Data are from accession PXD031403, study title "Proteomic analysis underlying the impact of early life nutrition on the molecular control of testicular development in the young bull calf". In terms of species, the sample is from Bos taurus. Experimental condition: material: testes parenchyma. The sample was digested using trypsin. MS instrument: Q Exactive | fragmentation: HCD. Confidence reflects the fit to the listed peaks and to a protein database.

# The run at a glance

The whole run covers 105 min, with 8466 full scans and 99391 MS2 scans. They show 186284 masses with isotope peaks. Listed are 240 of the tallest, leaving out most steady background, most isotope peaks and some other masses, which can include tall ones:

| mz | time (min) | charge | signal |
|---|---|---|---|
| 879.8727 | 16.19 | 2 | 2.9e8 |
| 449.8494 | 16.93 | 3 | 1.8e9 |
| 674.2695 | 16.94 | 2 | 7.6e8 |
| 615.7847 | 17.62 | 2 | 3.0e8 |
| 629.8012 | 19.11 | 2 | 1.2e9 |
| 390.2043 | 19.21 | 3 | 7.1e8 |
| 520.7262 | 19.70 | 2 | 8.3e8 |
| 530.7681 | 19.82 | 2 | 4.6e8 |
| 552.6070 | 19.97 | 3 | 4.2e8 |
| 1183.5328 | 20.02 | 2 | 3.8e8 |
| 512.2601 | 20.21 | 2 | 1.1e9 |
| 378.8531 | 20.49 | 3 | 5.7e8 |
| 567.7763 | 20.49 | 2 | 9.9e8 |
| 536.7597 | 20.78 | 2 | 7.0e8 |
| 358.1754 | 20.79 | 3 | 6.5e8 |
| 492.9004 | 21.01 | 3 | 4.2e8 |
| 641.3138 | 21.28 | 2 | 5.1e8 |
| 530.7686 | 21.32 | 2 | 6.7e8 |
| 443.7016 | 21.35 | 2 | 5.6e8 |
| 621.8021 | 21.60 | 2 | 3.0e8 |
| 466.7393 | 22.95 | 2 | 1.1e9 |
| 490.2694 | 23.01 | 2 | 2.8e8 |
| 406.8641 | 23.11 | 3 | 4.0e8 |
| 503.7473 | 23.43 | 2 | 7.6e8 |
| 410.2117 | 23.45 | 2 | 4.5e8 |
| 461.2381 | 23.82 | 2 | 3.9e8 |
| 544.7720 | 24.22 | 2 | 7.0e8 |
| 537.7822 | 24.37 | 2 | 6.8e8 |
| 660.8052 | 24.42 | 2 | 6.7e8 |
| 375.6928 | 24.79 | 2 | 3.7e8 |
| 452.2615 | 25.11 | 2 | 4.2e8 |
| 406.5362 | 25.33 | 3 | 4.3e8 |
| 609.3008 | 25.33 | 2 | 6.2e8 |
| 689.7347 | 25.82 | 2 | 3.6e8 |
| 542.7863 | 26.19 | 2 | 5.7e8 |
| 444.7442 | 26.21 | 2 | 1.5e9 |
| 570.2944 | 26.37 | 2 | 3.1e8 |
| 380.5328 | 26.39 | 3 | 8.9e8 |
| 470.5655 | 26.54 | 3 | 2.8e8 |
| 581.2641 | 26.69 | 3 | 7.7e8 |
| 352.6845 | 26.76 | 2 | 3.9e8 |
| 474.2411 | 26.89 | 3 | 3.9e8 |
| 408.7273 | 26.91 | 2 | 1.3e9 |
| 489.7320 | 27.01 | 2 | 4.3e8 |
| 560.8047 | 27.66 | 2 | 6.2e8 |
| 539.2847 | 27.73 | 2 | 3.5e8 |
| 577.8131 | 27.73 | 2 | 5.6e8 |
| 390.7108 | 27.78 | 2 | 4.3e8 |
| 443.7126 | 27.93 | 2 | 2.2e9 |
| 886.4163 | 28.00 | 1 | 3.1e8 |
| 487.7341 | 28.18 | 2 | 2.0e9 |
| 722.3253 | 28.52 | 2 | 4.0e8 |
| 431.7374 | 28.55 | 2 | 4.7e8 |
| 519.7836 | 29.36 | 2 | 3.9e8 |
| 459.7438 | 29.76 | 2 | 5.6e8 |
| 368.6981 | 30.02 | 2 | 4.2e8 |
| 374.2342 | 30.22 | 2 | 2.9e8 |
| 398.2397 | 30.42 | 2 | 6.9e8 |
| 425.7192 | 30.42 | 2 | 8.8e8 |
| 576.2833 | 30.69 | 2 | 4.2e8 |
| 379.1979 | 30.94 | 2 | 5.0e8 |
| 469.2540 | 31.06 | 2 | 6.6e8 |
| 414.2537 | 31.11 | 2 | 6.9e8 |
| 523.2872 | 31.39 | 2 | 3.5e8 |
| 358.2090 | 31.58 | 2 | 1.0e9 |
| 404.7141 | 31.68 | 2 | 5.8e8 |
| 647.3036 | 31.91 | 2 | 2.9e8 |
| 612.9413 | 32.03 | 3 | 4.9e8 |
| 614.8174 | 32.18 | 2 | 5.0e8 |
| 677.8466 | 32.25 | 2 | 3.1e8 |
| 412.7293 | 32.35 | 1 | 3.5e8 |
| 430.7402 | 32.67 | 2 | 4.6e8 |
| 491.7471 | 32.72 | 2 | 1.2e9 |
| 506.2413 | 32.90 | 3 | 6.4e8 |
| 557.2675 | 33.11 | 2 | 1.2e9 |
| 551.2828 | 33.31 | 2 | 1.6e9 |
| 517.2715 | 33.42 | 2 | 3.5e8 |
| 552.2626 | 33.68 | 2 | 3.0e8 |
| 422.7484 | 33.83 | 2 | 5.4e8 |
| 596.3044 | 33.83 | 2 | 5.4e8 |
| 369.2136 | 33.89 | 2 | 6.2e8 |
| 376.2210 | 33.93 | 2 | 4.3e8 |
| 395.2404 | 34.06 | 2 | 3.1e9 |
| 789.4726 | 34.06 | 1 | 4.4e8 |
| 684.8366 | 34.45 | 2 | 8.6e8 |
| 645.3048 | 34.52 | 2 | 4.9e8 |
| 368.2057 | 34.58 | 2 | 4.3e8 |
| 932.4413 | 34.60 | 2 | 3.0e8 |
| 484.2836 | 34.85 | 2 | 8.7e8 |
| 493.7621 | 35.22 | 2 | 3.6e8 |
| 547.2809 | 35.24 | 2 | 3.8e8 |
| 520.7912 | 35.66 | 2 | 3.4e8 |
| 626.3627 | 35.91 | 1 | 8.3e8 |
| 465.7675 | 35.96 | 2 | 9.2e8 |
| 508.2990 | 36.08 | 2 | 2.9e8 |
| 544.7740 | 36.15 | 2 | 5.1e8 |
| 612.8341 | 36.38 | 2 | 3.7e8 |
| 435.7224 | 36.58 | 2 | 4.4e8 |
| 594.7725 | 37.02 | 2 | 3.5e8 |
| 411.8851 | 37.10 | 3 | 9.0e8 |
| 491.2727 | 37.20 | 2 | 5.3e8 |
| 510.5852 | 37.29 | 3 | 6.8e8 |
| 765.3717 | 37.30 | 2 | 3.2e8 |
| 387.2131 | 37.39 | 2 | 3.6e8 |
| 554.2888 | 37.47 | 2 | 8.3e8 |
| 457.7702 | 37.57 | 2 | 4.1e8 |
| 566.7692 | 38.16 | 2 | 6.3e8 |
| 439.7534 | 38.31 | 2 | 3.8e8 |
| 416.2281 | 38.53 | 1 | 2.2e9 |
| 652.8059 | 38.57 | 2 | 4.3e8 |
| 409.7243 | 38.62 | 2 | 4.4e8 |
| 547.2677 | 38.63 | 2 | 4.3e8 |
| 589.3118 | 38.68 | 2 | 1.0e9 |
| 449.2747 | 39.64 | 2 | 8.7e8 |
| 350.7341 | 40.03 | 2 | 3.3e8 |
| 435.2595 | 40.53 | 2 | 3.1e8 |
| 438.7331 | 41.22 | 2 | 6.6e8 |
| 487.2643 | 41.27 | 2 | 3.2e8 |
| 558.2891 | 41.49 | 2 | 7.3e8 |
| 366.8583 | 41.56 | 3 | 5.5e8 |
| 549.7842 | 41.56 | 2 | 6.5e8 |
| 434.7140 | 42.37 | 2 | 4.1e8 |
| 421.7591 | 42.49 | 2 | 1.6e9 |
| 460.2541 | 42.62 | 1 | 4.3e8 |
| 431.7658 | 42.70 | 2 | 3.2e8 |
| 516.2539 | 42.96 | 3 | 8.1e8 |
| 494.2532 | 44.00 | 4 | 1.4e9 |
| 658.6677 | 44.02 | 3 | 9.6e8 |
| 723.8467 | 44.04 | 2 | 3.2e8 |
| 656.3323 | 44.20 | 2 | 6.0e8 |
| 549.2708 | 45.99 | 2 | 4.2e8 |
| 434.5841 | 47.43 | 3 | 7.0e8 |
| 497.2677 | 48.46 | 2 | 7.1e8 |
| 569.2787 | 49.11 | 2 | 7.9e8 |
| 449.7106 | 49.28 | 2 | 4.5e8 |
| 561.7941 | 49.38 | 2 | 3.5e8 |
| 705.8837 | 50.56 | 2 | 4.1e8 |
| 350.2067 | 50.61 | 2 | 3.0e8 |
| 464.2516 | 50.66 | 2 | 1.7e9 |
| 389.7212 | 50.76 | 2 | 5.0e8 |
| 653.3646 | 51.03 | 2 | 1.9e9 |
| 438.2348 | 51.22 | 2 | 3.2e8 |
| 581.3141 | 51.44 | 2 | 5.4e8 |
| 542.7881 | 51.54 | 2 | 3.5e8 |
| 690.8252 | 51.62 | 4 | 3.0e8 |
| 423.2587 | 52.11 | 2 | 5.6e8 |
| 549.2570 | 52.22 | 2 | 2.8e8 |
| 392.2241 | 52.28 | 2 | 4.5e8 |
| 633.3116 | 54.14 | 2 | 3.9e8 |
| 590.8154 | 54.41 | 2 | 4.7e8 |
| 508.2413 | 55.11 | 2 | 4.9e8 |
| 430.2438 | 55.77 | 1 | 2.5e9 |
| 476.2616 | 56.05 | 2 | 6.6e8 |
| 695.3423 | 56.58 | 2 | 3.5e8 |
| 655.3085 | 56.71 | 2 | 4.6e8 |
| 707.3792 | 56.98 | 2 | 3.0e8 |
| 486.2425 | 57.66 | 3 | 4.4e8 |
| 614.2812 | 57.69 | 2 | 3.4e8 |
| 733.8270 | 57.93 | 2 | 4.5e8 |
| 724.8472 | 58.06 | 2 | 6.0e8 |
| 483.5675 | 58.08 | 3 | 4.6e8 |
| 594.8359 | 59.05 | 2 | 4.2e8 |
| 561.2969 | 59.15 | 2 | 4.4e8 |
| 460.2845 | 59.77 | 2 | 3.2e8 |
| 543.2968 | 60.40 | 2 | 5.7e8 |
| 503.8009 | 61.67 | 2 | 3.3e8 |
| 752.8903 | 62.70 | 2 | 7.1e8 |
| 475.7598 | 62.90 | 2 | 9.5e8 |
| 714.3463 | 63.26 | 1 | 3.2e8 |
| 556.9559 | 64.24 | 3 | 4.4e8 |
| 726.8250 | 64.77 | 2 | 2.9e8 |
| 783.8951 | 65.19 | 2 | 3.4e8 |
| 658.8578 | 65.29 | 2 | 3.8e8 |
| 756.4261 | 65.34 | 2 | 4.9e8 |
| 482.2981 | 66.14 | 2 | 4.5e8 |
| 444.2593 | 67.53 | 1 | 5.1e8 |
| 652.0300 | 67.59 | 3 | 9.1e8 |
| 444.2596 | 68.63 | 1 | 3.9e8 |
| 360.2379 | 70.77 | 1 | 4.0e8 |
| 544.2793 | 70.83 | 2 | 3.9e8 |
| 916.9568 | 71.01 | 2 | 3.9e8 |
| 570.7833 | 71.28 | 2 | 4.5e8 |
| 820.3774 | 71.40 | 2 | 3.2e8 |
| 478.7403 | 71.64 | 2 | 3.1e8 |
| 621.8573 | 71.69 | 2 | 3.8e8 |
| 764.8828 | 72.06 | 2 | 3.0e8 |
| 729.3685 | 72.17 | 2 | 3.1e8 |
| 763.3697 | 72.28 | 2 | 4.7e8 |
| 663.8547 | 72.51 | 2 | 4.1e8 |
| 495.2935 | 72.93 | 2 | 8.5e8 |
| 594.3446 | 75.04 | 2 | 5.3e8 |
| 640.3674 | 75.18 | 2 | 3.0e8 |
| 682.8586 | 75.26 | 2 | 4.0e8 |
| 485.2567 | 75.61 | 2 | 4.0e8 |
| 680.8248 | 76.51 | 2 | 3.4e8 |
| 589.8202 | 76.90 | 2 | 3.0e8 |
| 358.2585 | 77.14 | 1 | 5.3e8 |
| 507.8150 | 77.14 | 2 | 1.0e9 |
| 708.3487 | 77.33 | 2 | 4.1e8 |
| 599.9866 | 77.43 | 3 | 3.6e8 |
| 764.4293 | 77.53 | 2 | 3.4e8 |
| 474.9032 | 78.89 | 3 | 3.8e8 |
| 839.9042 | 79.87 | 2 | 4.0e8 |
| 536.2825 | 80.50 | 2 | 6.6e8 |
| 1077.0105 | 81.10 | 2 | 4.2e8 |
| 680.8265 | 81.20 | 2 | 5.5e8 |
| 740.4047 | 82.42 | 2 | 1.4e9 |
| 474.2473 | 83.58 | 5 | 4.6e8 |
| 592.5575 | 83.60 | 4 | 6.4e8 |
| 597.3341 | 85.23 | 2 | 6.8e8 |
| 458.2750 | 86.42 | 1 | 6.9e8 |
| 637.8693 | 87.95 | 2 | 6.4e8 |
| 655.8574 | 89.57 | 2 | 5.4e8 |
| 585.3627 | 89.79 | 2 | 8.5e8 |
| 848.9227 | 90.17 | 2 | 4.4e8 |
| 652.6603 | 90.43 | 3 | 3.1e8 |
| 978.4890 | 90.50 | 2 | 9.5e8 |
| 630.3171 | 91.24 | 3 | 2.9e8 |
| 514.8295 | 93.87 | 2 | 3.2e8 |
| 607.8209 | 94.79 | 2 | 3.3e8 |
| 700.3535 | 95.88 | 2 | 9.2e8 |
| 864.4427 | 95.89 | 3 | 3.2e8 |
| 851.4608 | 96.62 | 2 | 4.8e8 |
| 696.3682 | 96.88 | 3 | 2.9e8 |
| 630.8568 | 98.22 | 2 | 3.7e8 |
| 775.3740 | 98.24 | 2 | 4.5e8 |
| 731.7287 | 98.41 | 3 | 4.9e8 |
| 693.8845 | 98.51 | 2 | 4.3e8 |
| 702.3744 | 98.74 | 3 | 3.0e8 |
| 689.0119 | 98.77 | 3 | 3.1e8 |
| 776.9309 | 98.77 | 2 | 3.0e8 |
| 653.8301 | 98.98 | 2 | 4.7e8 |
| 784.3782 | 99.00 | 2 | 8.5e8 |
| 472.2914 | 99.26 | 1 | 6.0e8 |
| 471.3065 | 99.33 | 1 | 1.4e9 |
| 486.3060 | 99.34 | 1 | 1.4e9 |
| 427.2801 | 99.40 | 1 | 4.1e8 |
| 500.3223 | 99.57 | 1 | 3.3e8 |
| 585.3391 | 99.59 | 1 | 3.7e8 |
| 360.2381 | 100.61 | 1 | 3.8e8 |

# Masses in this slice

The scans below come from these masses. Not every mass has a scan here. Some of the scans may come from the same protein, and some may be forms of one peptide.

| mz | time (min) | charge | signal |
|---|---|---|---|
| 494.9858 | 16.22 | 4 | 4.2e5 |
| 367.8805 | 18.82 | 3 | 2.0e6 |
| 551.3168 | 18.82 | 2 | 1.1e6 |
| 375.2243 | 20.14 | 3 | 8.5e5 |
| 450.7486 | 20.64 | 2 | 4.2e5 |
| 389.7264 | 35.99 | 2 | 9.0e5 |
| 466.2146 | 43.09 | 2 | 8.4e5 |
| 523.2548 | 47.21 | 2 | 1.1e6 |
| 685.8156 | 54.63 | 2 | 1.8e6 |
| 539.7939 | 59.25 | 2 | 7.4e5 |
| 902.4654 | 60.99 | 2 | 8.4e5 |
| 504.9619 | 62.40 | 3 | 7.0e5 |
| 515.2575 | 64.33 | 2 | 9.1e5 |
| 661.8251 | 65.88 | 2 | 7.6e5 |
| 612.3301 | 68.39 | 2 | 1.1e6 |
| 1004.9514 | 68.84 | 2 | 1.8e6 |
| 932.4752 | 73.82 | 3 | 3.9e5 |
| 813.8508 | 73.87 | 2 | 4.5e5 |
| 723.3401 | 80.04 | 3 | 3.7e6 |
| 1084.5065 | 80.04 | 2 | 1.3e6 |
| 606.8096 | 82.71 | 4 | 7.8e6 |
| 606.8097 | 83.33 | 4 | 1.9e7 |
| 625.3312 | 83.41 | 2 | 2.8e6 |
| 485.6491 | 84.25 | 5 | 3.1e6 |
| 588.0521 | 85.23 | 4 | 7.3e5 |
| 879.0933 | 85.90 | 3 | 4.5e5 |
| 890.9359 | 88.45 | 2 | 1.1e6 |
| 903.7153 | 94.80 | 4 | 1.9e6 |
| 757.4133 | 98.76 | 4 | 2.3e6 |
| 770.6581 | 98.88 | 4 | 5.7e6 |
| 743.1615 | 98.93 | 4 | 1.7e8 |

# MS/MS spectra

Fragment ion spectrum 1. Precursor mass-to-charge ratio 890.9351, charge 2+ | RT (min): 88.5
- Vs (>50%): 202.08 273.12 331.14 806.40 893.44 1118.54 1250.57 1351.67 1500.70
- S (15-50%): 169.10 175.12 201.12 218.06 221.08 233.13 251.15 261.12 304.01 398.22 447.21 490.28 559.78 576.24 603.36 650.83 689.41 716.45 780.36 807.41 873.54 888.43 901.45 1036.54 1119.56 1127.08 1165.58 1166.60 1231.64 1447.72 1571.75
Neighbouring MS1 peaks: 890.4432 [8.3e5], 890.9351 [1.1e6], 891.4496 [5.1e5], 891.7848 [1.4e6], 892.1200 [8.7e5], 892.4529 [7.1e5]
Peak labels: 221.08 -> y2+ | 559.78 -> b11++ | 650.83 -> b13-H2O++ | 780.36 -> b7+ | 888.43 -> y9+ | 893.44 -> b8+ | 1118.54 -> b11+ | 1231.64 -> b12+ | 1447.72 -> b14+
Candidates, best first:
1. AVEHLDDLPGALSELSD (good)

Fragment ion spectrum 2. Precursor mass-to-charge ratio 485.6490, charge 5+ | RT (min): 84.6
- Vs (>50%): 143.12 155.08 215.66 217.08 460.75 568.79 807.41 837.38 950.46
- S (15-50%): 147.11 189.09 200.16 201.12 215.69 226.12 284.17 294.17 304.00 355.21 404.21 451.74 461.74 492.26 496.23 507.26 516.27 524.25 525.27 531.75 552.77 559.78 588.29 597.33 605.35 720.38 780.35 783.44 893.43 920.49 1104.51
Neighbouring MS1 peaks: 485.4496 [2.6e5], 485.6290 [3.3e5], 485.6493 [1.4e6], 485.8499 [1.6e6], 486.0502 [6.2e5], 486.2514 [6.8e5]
Peak labels: 143.12 -> a2+ | 147.11 -> y1+ | 155.08 -> PG internal | 189.09 -> SE-CO internal | 201.12 -> LS internal | 217.08 -> SE internal | 226.12 -> PGA internal | 284.17 -> y2+ | 355.21 -> y3+ | 404.21 -> y7++ | 451.74 -> y8-H2O++ | 460.75 -> y8++ | 492.26 -> y4+ | 516.27 -> y9-H2O++ | 524.25 -> b9++ | 525.27 -> y9++ | 552.77 -> b10++ | 559.78 -> y10-H2O++ | 568.79 -> y10++ | 588.29 -> b11++ | 605.35 -> y5+ | 720.38 -> y6+ | 807.41 -> y7+ | 837.38 -> b7+ | 920.49 -> y8+ | 950.46 -> b8+ | 1104.51 -> b10+
Candidates, best first:
1. AVEH[+57.0215]LDDLPGALSELSDLHAHK (tentative)
2. AVE[+57.0215]HLDDLPGALSELSDLHAHK (speculative)

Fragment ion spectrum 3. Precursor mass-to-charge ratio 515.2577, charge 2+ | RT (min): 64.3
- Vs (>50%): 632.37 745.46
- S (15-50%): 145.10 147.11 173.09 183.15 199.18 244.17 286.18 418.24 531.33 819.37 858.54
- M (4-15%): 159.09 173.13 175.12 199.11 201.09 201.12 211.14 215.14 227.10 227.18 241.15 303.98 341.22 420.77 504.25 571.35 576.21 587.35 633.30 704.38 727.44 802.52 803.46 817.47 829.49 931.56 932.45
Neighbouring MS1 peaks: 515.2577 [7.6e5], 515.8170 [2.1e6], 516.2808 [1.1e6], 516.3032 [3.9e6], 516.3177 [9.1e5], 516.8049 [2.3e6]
Peak labels: 147.11 -> y1+ | 159.09 -> W immonium | 183.15 -> a2+ | 211.14 -> b2+ | 244.17 -> y2+ | 504.25 -> y4+ | 576.21 -> WEME internal | 819.37 -> y6+ | 932.45 -> y7+
Candidates, best first:
1. PLWEMEPK (firm)

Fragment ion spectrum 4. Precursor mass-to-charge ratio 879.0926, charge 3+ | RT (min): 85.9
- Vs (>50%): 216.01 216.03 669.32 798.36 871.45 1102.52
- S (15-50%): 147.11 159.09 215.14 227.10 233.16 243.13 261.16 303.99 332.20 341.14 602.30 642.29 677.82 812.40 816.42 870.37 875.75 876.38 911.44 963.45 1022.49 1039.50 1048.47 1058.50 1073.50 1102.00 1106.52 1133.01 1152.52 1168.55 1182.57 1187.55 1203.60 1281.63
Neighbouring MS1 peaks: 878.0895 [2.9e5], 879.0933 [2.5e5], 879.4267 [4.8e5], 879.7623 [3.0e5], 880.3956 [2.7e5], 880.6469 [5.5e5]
Peak labels: 147.11 -> y1+ | 215.14 -> a2+ | 243.13 -> b2+ | 642.29 -> b7+ | 669.32 -> y5+ | 798.36 -> y6+ | 812.40 -> b9+ | 911.44 -> y7+ | 1022.49 -> y8-NH3+ | 1039.50 -> y8+ | 1152.52 -> b12-NH3+ | 1168.55 -> y9+ | 1281.63 -> y10+
Candidates, best first:
1. IEGGNGNVATQQNALEQLEPDYFK (good)

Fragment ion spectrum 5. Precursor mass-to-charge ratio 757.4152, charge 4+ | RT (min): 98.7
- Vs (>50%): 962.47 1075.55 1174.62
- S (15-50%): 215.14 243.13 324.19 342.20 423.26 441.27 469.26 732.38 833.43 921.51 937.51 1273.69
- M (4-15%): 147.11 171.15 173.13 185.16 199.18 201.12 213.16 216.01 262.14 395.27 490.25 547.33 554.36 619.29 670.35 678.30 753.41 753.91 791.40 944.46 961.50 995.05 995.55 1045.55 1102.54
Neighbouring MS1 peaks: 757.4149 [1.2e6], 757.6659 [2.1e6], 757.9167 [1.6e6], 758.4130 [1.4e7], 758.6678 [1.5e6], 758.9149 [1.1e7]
Peak labels: 147.11 -> y1+ | 199.18 -> a2+ | 262.14 -> y2+ | 469.26 -> y9++ | 547.33 -> b15+++ | 670.35 -> y6+ | 753.41 -> b21+++ | 921.51 -> b17++ | 937.51 -> y9+ | 995.05 -> b18++ | 995.55 -> b18++ M+1
Candidates, best first:
1. LLSH[+57.0215]SLLVTLASHLPSDFTPAVHASLDK (speculative)
2. LLSHSLLVTLASH[+57.0215]LPSDFTPAVHASLDK (speculative)

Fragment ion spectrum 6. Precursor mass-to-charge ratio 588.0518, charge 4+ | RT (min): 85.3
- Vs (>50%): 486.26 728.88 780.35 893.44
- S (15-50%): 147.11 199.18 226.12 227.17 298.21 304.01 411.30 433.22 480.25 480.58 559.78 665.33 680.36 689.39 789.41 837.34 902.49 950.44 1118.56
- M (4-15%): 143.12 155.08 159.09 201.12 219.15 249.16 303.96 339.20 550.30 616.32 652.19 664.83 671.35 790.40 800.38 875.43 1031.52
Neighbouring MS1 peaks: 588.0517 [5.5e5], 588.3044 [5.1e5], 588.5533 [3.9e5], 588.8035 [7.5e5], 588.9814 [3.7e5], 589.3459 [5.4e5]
Peak labels: 147.11 -> y1+ | 201.12 -> b2+ | 559.78 -> y9++ | 616.32 -> b11++ | 789.41 -> y6+ | 902.49 -> y7+ | 1031.52 -> y8+ | 1118.56 -> y9+
Candidates, best first:
1. SIGEDVYEKPISELDRLEEK (good)

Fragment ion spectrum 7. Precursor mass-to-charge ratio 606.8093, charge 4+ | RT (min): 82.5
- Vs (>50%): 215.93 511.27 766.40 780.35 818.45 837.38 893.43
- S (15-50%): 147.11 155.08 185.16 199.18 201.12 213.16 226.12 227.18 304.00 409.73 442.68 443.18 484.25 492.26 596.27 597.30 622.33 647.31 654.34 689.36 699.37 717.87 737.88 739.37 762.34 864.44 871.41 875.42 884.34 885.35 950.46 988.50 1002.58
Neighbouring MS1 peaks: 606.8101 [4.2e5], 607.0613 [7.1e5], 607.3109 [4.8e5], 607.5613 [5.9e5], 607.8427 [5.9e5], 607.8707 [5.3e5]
Peak labels: 147.11 -> y1+ | 226.12 -> PGA internal | 511.27 -> y14+++ | 597.30 -> y10++ | 647.31 -> b6-H2O+ | 689.36 -> y12++ | 717.87 -> y13++ | 762.34 -> b7-H2O+ | 766.40 -> y14++ | 780.35 -> b7+ | 864.44 -> y7+ | 875.42 -> b8-H2O+ | 893.43 -> b8+
Candidates, best first:
1. AVEHLDDLPGALSELSDLH[+57.0215]AHK (speculative)
2. AVEHLDDLPGALSELSDLHAH[+57.0215]K (speculative)
3. AVEHLDDLPGALSELSD[+57.0215]LHAHK (speculative)

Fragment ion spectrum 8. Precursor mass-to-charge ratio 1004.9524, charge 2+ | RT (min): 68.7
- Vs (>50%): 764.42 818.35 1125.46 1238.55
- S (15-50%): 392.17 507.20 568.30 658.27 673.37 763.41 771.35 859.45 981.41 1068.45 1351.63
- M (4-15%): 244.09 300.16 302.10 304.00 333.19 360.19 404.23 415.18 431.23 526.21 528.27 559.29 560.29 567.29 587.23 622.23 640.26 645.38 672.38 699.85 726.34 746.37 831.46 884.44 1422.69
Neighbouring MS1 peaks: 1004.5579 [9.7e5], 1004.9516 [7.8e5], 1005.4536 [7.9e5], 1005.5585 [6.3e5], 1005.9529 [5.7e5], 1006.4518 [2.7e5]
Peak labels: 244.09 -> DQ internal | 300.16 -> DAL internal | 302.10 -> DDA internal | 360.19 -> YPV internal | 392.17 -> y3+ | 415.18 -> DDAL internal | 507.20 -> y4+ | 526.21 -> y9-NH3++ | 587.23 -> b5+ | 622.23 -> y5+ | 640.26 -> b6-H2O+ | 658.27 -> b6+ | 771.35 -> b7+ | 818.35 -> y7+ | 884.44 -> b8+ | 981.41 -> y8+ | 1068.45 -> y9+ | 1125.46 -> y10+ | 1238.55 -> y11+ | 1351.63 -> y12+ | 1422.69 -> y13+
Candidates, best first:
1. LDQDDALLGSYPVDDGC[+57.0215]R (firm)

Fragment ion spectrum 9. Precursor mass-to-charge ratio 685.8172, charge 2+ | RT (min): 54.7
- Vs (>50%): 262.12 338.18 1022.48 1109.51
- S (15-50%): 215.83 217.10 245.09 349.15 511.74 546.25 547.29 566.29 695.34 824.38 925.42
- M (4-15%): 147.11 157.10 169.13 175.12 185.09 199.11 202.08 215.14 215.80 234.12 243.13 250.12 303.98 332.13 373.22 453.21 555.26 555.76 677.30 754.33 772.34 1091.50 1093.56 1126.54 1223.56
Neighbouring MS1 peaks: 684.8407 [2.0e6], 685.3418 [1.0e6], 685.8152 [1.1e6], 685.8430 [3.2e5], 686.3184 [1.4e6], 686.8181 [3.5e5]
Peak labels: 157.10 -> SP-CO internal | 175.12 -> y1+ | 185.09 -> SP internal | 199.11 -> PT internal | 202.08 -> NS internal | 215.14 -> EL-CO internal | 234.12 -> a2+ | 243.13 -> EL internal | 245.09 -> b2-NH3+ | 262.12 -> b2+ | 332.13 -> b3-NH3+ | 338.18 -> y2+ | 349.15 -> b3+ | 453.21 -> y3+ | 511.74 -> y8++ | 546.25 -> y9-H2O++ | 555.26 -> y9++ | 566.29 -> y4+ | 677.30 -> p-NH3++ | 695.34 -> y5+ | 824.38 -> y6+ | 925.42 -> y7+ | 1022.48 -> y8+ | 1091.50 -> y9-H2O+ | 1109.51 -> y9+ | 1223.56 -> y10+
Candidates, best first:
1. FNSPTEELDYR (firm)

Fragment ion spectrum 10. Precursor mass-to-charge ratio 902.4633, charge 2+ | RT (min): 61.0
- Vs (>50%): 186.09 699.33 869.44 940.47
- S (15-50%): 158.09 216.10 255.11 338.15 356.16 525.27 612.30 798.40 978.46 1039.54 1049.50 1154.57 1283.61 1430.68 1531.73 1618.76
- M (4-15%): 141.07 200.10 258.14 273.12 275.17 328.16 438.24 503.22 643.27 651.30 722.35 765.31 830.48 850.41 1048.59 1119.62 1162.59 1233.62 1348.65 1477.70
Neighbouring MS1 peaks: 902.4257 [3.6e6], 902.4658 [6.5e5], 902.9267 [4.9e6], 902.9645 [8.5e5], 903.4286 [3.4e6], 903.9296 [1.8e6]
Peak labels: 258.14 -> y2-NH3+ | 275.17 -> y2+ | 830.48 -> y8+ | 1048.59 -> y10+ | 1119.62 -> y11+
Candidates, best first:
1. IAEENGAAFAGGTNLIQK (tentative)
Likely interfering peptide: NASTFEDVAAVSSSYQK, charge 2, m/z 902.42; its peaks: 186.09 -> b2+ | 273.12 -> b3+ | 438.24 -> y3+ | 525.27 -> y4+ | 612.30 -> y5+ | 699.33 -> y6+ | 765.31 -> b7+ | 798.40 -> y7+ | 869.44 -> y8+ | 940.47 -> y9+ | 1039.54 -> y10+ | 1154.57 -> y11+ | 1283.61 -> y12+ | 1430.68 -> y13+ | 1531.73 -> y14+ | 1618.76 -> y15+

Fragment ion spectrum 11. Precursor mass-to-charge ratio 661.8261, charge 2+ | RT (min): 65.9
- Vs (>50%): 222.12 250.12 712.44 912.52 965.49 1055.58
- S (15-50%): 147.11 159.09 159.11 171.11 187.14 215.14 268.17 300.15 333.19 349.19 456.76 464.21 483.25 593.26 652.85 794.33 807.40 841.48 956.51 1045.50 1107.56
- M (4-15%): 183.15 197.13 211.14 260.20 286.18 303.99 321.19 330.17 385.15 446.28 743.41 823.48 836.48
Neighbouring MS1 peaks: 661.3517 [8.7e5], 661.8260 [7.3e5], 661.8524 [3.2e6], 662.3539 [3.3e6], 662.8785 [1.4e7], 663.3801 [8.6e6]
Peak labels: 147.11 -> y1+ | 159.09 -> W immonium | 385.15 -> b3-H2O+ | 743.41 -> y7-CH4SO+ | 807.40 -> y7+
Candidates, best first:
1. ESWINSLQM[+15.9949]AK (tentative)

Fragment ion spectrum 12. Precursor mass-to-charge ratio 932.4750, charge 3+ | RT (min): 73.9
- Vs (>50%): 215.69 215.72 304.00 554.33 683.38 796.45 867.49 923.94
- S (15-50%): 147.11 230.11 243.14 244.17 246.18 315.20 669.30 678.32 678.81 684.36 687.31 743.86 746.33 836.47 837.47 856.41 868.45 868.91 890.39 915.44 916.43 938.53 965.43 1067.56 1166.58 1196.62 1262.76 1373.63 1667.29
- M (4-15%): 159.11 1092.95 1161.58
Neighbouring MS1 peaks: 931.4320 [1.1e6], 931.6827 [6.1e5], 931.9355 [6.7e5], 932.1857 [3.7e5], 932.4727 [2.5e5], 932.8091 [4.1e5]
Peak labels: 147.11 -> y1+ | 244.17 -> y2+ | 315.20 -> y3+ | 554.33 -> y6+ | 678.32 -> b14-H2O++ | 678.81 -> b14-NH3++ | 683.38 -> y7+ | 687.31 -> b14++ | 743.86 -> b15++ | 796.45 -> y8+ | 856.41 -> b17-NH3++ | 867.49 -> y9+ | 938.53 -> y10+ | 1067.56 -> y11+ | 1196.62 -> y12+ | 1373.63 -> b14+
Candidates, best first:
1. TNTEPARAEASSSALLEEAALEPAAAPK (good)

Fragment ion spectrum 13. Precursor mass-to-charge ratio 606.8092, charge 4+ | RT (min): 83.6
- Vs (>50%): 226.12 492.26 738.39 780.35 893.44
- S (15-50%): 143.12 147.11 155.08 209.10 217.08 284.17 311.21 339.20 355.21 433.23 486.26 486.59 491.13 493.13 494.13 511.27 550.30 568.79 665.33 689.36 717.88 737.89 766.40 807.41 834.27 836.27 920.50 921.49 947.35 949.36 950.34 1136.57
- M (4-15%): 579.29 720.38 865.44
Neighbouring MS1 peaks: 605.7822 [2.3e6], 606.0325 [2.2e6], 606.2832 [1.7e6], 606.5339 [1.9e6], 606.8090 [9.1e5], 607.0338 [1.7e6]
Peak labels: none
Candidates, best first: no confident match

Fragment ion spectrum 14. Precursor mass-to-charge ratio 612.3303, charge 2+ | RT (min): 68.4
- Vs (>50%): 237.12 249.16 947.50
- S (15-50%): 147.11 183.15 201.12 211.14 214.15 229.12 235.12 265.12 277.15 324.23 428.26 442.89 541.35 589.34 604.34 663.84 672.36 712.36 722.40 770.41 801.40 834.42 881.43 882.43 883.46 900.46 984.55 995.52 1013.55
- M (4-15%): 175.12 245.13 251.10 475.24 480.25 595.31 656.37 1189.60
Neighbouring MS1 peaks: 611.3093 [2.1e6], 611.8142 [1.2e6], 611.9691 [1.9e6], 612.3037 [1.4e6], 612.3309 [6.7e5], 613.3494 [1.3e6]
Peak labels: 147.11 -> y1+ | 249.16 -> a2+ | 277.15 -> b2+ | 672.36 -> y6-H2O+ | 834.42 -> y8+ | 947.50 -> y9+
Candidates, best first:
1. YILGSIVDSEK (good)

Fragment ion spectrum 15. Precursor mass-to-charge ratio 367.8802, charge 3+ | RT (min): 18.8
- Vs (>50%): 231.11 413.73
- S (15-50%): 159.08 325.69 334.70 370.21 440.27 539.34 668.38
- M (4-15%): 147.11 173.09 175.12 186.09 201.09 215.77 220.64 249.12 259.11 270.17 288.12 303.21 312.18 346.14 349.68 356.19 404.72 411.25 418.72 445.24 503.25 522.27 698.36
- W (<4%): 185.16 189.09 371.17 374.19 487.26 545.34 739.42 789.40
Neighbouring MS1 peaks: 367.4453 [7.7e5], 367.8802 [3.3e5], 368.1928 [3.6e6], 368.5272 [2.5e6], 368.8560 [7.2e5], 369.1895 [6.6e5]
Peak labels: 147.11 -> y1+ | 185.16 -> a2+ | 445.24 -> y9++ | 545.34 -> y5+
Candidates, best first:
1. VLSAADKGNVK (good)
Likely interfering peptide: EFSAEVHRK, charge 3, m/z 368.19; its peaks: 303.21 -> y2+ | 440.27 -> y3+ | 539.34 -> y4+ | 668.38 -> y5+ | 739.42 -> y6+

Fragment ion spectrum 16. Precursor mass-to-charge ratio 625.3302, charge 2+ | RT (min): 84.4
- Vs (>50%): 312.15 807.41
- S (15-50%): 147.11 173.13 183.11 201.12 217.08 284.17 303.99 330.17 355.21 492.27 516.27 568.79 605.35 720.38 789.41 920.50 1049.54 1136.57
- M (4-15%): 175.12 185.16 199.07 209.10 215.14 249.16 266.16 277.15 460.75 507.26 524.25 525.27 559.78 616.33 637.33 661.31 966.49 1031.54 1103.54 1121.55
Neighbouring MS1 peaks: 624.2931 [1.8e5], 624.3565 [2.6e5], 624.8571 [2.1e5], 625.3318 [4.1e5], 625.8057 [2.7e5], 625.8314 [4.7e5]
Peak labels: 147.11 -> y1+ | 173.13 -> a2+ | 183.11 -> b2-H2O+ | 199.07 -> SE-H2O internal | 201.12 -> b2+ | 209.10 -> HA internal | 217.08 -> SE internal | 266.16 -> y2-H2O+ | 284.17 -> y2+ | 312.15 -> b3-H2O+ | 330.17 -> b3+ | 355.21 -> y3+ | 460.75 -> y8++ | 492.27 -> y4+ | 516.27 -> y9-H2O++ | 525.27 -> y9++ | 559.78 -> y10-H2O++ | 568.79 -> y10++ | 605.35 -> y5+ | 616.33 -> p-H2O++ | 720.38 -> y6+ | 789.41 -> y7-H2O+ | 807.41 -> y7+ | 920.50 -> y8+ | 966.49 -> b9+ | 1031.54 -> y9-H2O+ | 1049.54 -> y9+ | 1136.57 -> y10+
Candidates, best first:
1. LSELSDLHAHK (firm)

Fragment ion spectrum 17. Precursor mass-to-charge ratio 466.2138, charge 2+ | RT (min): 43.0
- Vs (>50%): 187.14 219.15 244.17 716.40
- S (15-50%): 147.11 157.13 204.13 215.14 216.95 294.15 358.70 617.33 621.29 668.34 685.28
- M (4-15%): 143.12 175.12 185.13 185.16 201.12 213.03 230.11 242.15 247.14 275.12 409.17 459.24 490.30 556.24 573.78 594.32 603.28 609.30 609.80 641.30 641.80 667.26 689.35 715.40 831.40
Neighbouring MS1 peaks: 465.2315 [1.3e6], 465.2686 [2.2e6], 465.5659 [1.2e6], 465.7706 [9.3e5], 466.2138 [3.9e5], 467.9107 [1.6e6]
Peak labels: 147.11 -> y1+ | 219.15 -> a2+ | 247.14 -> b2+ | 294.15 -> y2+ | 409.17 -> y3+ | 556.24 -> y4+ | 621.29 -> y5-CH4SO+ | 685.28 -> y5+
Candidates, best first:
1. FVEFDM[+15.9949]K (firm)

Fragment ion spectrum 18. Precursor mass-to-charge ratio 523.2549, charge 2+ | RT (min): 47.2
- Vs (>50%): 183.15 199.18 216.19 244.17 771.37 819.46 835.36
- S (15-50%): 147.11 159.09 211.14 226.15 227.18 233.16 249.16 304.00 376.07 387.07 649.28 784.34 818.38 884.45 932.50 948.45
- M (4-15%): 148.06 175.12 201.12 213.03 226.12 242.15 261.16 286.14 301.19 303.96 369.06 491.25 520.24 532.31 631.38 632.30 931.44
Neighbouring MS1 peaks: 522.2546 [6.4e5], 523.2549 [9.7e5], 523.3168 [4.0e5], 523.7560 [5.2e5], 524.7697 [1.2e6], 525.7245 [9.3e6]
Compared with scan 3, this peptide measures about 15.99 Da heavier. Shared peaks include scan 3's b2+, y1+ and y2+. Moved by the same mass: scan 3's y4+ to 520.24, y6+ to 835.36, y7+ to 948.45.
Peak labels: 147.11 -> y1+ | 159.09 -> W immonium | 183.15 -> a2+ | 211.14 -> b2+ | 226.15 -> y2-H2O+ | 244.17 -> y2+ | 491.25 -> p-CH4SO++ | 520.24 -> y4+ | 649.28 -> y5+ | 771.37 -> y6-CH4SO+ | 784.34 -> b6-H2O+ | 835.36 -> y6+ | 884.45 -> y7-CH4SO+ | 948.45 -> y7+
Candidates, best first:
1. PLWEM[+15.9949]EPK (firm)

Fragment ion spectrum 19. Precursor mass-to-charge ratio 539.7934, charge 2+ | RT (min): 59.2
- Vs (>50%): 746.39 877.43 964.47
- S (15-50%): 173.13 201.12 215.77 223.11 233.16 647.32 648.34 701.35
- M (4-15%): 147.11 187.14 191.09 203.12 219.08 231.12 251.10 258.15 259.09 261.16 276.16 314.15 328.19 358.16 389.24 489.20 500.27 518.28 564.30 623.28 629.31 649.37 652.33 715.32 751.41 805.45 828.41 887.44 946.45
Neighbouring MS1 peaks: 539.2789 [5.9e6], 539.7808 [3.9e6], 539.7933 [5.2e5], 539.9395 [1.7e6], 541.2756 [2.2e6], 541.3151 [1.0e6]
Peak labels: 147.11 -> y1+ | 328.19 -> b3+ | 652.33 -> y6+ | 751.41 -> y7+
Candidates, best first:
1. VDLVTMATTK (good)
Likely interfering peptide: ISMVEELEK, charge 2, m/z 539.28; its peaks: 201.12 -> b2+ | 276.16 -> y2+ | 389.24 -> y3+ | 518.28 -> y4+ | 647.32 -> y5+ | 746.39 -> y6+ | 877.43 -> y7+ | 964.47 -> y8+

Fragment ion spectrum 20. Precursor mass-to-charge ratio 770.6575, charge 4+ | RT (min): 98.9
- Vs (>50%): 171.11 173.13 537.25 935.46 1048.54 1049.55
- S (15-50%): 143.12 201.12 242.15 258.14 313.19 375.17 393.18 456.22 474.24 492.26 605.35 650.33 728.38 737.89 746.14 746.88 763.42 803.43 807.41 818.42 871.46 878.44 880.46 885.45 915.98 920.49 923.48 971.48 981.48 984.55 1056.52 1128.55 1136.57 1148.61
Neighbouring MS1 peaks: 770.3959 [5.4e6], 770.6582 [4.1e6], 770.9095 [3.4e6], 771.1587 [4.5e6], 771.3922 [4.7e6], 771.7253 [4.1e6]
Peak labels: 143.12 -> a2+ | 171.11 -> b2+ | 173.13 -> LS-CO internal | 201.12 -> LS internal | 242.15 -> b3+ | 258.14 -> K[+58.0055]A internal | 313.19 -> b4+ | 492.26 -> y14+++ | 605.35 -> y5+ | 737.89 -> y14++ | 746.88 -> b14++ | 803.43 -> b15++ | 807.41 -> y7+ | 871.46 -> b17-H2O++ | 880.46 -> b17++ | 885.45 -> y24+++ | 915.98 -> b18++ | 920.49 -> y8+ | 1049.55 -> y9+ | 1136.57 -> y10+
Candidates, best first:
1. VAAALTK[+58.0055]AVEHLDDLPGALSELSDLHAHK (speculative)

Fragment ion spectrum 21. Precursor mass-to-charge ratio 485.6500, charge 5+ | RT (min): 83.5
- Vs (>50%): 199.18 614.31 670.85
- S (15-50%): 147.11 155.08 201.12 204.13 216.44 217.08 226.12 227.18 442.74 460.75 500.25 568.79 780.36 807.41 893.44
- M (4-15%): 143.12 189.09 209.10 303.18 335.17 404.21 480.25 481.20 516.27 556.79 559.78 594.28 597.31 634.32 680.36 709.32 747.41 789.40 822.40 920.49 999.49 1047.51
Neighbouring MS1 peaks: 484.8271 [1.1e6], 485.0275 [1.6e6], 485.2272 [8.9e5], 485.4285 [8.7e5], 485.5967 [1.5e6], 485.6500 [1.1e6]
Peak labels: 143.12 -> a2+ | 147.11 -> y1+ | 226.12 -> PGA internal | 303.18 -> y5++ | 404.21 -> y7++ | 460.75 -> y8++ | 481.20 -> HLDD internal | 559.78 -> b11++ | 680.36 -> y12-H2O++ | 780.36 -> b7+ | 789.40 -> y7-H2O+ | 807.41 -> y7+ | 893.44 -> b8+ | 920.49 -> y8+ | 1047.51 -> b10+
Candidates, best first:
1. AVEHLDDLPGALSE[+57.0215]LSDLHAHK (speculative)

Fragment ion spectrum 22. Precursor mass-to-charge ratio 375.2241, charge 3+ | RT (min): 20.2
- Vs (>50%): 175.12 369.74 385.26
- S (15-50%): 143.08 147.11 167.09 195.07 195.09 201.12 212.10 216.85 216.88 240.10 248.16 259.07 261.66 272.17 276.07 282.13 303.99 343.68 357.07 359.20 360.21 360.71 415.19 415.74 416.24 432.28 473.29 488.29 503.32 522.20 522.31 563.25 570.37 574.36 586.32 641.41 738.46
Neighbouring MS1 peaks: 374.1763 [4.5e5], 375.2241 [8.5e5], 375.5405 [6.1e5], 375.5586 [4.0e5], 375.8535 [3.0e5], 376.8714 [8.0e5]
Peak labels: 147.11 -> y1+ | 167.09 -> a2+ | 195.09 -> b2+ | 248.16 -> y2+ | 432.28 -> y4+ | 503.32 -> y5+ | 574.36 -> y6+
Candidates, best first:
1. GHGAKVAAALTK (firm)

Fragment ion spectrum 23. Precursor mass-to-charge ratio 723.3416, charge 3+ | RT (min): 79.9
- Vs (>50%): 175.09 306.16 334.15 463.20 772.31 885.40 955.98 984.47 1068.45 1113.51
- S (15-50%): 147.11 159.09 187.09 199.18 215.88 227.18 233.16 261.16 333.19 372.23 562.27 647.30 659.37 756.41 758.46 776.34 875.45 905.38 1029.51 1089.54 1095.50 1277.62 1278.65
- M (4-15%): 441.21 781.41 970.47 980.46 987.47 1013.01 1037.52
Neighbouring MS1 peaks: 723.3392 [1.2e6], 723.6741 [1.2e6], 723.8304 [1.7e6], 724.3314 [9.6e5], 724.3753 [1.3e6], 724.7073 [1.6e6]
Peak labels: 147.11 -> y1+ | 159.09 -> W immonium | 199.18 -> a2+ | 227.18 -> b2+ | 647.30 -> y6+ | 776.34 -> y7+ | 905.38 -> y8+ | 987.47 -> b8+ | 1068.45 -> y9+
Candidates, best first:
1. LLTETENWLYEEGEDQAK (good)

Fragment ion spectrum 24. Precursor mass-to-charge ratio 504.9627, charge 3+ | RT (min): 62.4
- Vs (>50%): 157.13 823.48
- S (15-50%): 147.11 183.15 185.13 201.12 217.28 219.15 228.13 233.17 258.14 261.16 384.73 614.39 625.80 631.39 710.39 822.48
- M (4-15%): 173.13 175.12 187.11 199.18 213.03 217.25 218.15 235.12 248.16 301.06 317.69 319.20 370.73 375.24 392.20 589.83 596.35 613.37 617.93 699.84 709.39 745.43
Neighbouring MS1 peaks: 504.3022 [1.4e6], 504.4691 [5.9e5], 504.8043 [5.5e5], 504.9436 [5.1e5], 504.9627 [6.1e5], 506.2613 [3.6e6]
Peak labels: 147.11 -> y1+ | 201.12 -> y2-NH3+ | 218.15 -> y2+ | 235.12 -> b2+ | 384.73 -> b7++ | 589.83 -> b11-H2O++ | 614.39 -> y6+ | 631.39 -> b6+ | 745.43 -> y7+
Candidates, best first:
1. HPLLLGHMPVTVAK (good)

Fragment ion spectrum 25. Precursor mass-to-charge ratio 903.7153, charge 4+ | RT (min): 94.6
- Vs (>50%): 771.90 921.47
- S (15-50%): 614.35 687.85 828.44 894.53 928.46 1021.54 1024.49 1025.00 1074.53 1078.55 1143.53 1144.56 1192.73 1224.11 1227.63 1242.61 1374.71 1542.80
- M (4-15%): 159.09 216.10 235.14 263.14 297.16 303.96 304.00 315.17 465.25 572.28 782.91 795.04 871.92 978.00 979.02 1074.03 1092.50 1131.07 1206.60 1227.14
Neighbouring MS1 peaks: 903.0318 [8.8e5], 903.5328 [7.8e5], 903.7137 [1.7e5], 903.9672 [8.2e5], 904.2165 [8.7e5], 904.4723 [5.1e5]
Peak labels: 216.10 -> SQ internal | 235.14 -> YV-CO internal | 263.14 -> YV internal | 297.16 -> PAQ internal | 315.17 -> VSQ internal | 465.25 -> VHVE internal | 572.28 -> b11++ | 687.85 -> y12++ | 771.90 -> y14++ | 828.44 -> y15++ | 921.47 -> y17++ | 928.46 -> b8+ | 978.00 -> y18++ | 1021.54 -> y19++ | 1078.55 -> y9+ | 1143.53 -> b11+ | 1206.60 -> y10+ | 1242.61 -> b12+ | 1374.71 -> y12+ | 1542.80 -> y14+
Candidates, best first:
1. SYVHVENVSGAVSQLSLGEIPAPAQPFVSSEERK (good)

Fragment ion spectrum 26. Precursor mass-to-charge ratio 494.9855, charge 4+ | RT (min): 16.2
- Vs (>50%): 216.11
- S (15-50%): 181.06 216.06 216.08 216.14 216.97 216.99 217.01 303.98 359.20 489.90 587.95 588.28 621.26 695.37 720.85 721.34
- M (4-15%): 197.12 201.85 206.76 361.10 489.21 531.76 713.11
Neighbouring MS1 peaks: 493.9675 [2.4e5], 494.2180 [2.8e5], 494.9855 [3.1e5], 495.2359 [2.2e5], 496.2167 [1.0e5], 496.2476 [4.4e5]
Peak labels: 359.20 -> y3+ | 531.76 -> y10++ | 587.95 -> y17+++ | 588.28 -> y17+++ M+1 | 695.37 -> y7+ | 720.85 -> y14++ | 721.34 -> b7+
Candidates, best first:
1. SQPSHPSGHHETPPAAPDK (good)

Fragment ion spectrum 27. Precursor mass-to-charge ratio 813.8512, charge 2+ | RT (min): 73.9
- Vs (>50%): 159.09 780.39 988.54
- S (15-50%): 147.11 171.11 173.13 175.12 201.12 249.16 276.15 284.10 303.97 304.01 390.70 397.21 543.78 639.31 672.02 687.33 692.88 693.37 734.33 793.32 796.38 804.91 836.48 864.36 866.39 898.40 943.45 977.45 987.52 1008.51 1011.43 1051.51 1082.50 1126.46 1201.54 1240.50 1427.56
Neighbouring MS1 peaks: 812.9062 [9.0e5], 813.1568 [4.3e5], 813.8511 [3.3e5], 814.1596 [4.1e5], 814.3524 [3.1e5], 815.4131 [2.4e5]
Peak labels: 147.11 -> y1+ | 159.09 -> W immonium | 173.13 -> a2+ | 201.12 -> b2+ | 276.15 -> y2+ | 793.32 -> y7+ | 864.36 -> y8+ | 1011.43 -> y9+ | 1126.46 -> y10+ | 1240.50 -> y11+
Candidates, best first:
1. SIWNDFASDEADEK (firm)

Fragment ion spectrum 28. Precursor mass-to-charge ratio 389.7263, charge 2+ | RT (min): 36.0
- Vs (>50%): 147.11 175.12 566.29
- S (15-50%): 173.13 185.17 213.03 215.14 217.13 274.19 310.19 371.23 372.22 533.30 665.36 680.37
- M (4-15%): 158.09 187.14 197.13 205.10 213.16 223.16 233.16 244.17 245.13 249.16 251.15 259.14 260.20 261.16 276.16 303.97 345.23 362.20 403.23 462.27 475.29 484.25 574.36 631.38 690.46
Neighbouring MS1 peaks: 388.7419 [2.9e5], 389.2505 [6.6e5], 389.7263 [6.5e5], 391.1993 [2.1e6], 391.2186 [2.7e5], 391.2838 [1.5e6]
Peak labels: 147.11 -> y1+ | 205.10 -> b2+ | 261.16 -> y2+ | 362.20 -> y3+ | 475.29 -> y4+ | 574.36 -> y5+ | 631.38 -> y6+
Candidates, best first:
1. FGVITNK (firm)

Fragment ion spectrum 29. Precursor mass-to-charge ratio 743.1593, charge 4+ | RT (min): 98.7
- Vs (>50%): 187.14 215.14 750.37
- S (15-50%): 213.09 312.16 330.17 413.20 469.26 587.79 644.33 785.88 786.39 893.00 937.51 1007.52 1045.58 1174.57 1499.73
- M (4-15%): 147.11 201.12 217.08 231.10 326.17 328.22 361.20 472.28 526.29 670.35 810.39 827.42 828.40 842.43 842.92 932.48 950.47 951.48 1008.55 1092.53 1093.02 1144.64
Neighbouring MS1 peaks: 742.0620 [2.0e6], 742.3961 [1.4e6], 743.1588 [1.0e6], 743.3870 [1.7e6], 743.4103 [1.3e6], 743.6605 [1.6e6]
Peak labels: 147.11 -> y1+ | 469.26 -> y9++ | 670.35 -> y6+ | 893.00 -> b17++ | 937.51 -> y9+
Candidates, best first:
1. LLSHSLLVTLASHLPSDFTPAVHASLDK (tentative)

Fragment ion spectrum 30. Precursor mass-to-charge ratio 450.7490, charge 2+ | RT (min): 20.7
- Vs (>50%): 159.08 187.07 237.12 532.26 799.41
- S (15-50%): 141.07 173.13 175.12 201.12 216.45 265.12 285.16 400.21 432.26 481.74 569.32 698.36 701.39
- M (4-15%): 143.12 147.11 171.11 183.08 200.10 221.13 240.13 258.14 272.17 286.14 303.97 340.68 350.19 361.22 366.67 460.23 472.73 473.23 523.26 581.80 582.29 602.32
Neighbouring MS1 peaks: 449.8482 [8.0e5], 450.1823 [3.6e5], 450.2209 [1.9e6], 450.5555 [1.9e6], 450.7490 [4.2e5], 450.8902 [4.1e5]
Peak labels: 175.12 -> y1+ | 183.08 -> b2-NH3+ | 200.10 -> b2+ | 602.32 -> y5+ | 701.39 -> y6+
Candidates, best first:
1. AQVQVEAR (good)

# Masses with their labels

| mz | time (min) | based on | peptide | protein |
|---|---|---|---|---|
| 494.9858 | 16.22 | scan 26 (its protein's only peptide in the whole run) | SQPSHPSGHHETPPAAPDK | CHL1 (rests on one peptide) |
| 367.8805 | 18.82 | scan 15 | VLSAADKGNVK | HBA (or a close relative) |
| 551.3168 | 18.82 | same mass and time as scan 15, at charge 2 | VLSAADKGNVK | HBA (or a close relative) |
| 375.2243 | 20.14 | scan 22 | GHGAKVAAALTK | HBA (or a close relative) |
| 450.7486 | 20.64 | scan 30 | AQVQVEAR | TXNDC11 |
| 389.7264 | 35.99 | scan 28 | FGVITNK | TXNDC11 |
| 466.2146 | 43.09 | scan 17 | FVEFDM[+15.9949]K | LIMS1 |
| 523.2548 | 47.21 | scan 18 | PLWEM[+15.9949]EPK | ARHGEF10 |
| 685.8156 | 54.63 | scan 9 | FNSPTEELDYR | TACC2 |
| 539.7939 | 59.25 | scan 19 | VDLVTMATTK | NADSYN1 |
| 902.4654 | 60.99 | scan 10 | IAEENGAAFAGGTNLIQK (uncertain) | MRPL1, if the peptide is right |
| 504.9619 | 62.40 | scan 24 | HPLLLGHMPVTVAK | ARHGEF10 |
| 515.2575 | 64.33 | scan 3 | PLWEMEPK | ARHGEF10 |
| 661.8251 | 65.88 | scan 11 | ESWINSLQM[+15.9949]AK (uncertain) | ARHGEF10, if the peptide is right |
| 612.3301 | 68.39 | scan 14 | YILGSIVDSEK | ARHGEF10 |
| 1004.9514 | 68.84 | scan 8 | LDQDDALLGSYPVDDGC[+57.0215]R | TBCB |
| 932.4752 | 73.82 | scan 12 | TNTEPARAEASSSALLEEAALEPAAAPK | TACC2 |
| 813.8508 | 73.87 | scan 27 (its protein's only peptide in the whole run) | SIWNDFASDEADEK | CLDND1 (rests on one peptide) |
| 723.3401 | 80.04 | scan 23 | LLTETENWLYEEGEDQAK | HSPH1 |
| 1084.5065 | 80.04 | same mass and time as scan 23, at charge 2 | LLTETENWLYEEGEDQAK | HSPH1 |
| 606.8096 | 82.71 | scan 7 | AVEHLDDLPGALSELSDLH[+57.0215]AHK (only a guess) | HBA (or a close relative), if the peptide is right |
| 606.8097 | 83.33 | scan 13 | no label | - |
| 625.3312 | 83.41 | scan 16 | LSELSDLHAHK | HBA (or a close relative) |
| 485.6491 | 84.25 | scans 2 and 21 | AVEH[+57.0215]LDDLPGALSELSDLHAHK (only a guess) | HBA (or a close relative), if the peptide is right |
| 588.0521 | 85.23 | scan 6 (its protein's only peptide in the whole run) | SIGEDVYEKPISELDRLEEK | FILIP1 (rests on one peptide) |
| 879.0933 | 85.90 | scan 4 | IEGGNGNVATQQNALEQLEPDYFK | EBAG9 |
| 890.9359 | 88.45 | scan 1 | AVEHLDDLPGALSELSD | HBA (or a close relative) |
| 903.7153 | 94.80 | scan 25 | SYVHVENVSGAVSQLSLGEIPAPAQPFVSSEERK | GYG1 |
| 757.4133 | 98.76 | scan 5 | LLSH[+57.0215]SLLVTLASHLPSDFTPAVHASLDK (only a guess) | HBA (or a close relative), if the peptide is right |
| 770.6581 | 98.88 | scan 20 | VAAALTK[+58.0055]AVEHLDDLPGALSELSDLHAHK (only a guess) | HBA (or a close relative), if the peptide is right |
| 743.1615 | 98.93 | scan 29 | LLSHSLLVTLASHLPSDFTPAVHASLDK (uncertain) | HBA (or a close relative), if the peptide is right |

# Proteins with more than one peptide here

- Scans 1, 15, 16 and 22: 4 peptides of Hemoglobin subunit alpha (HBA, P01966). These scans cover residues 2-12 and 58-91 of its 142 residues. Scans 2, 5, 7, 20, 21 and 29 may belong here too.
- Scans 3, 14, 18 and 24: 3 peptides of Rho guanine nucleotide exchange factor 10 (ARHGEF10, E1BH05). These scans cover residues 423-433, 449-456 and 882-895 of its 1366 residues. Scan 11 may belong here too.
- Scans 9 and 12: 2 peptides of Transforming acidic coiled-coil containing protein 2 (TACC2, A0A3Q1N9Q2). These scans cover residues 2111-2138 and 2448-2458 of its 2809 residues.
- Scans 28 and 30: 2 peptides of Thioredoxin domain-containing protein 11 (TXNDC11, A4FUW8). These scans cover residues 271-277 and 819-826 of its 957 residues.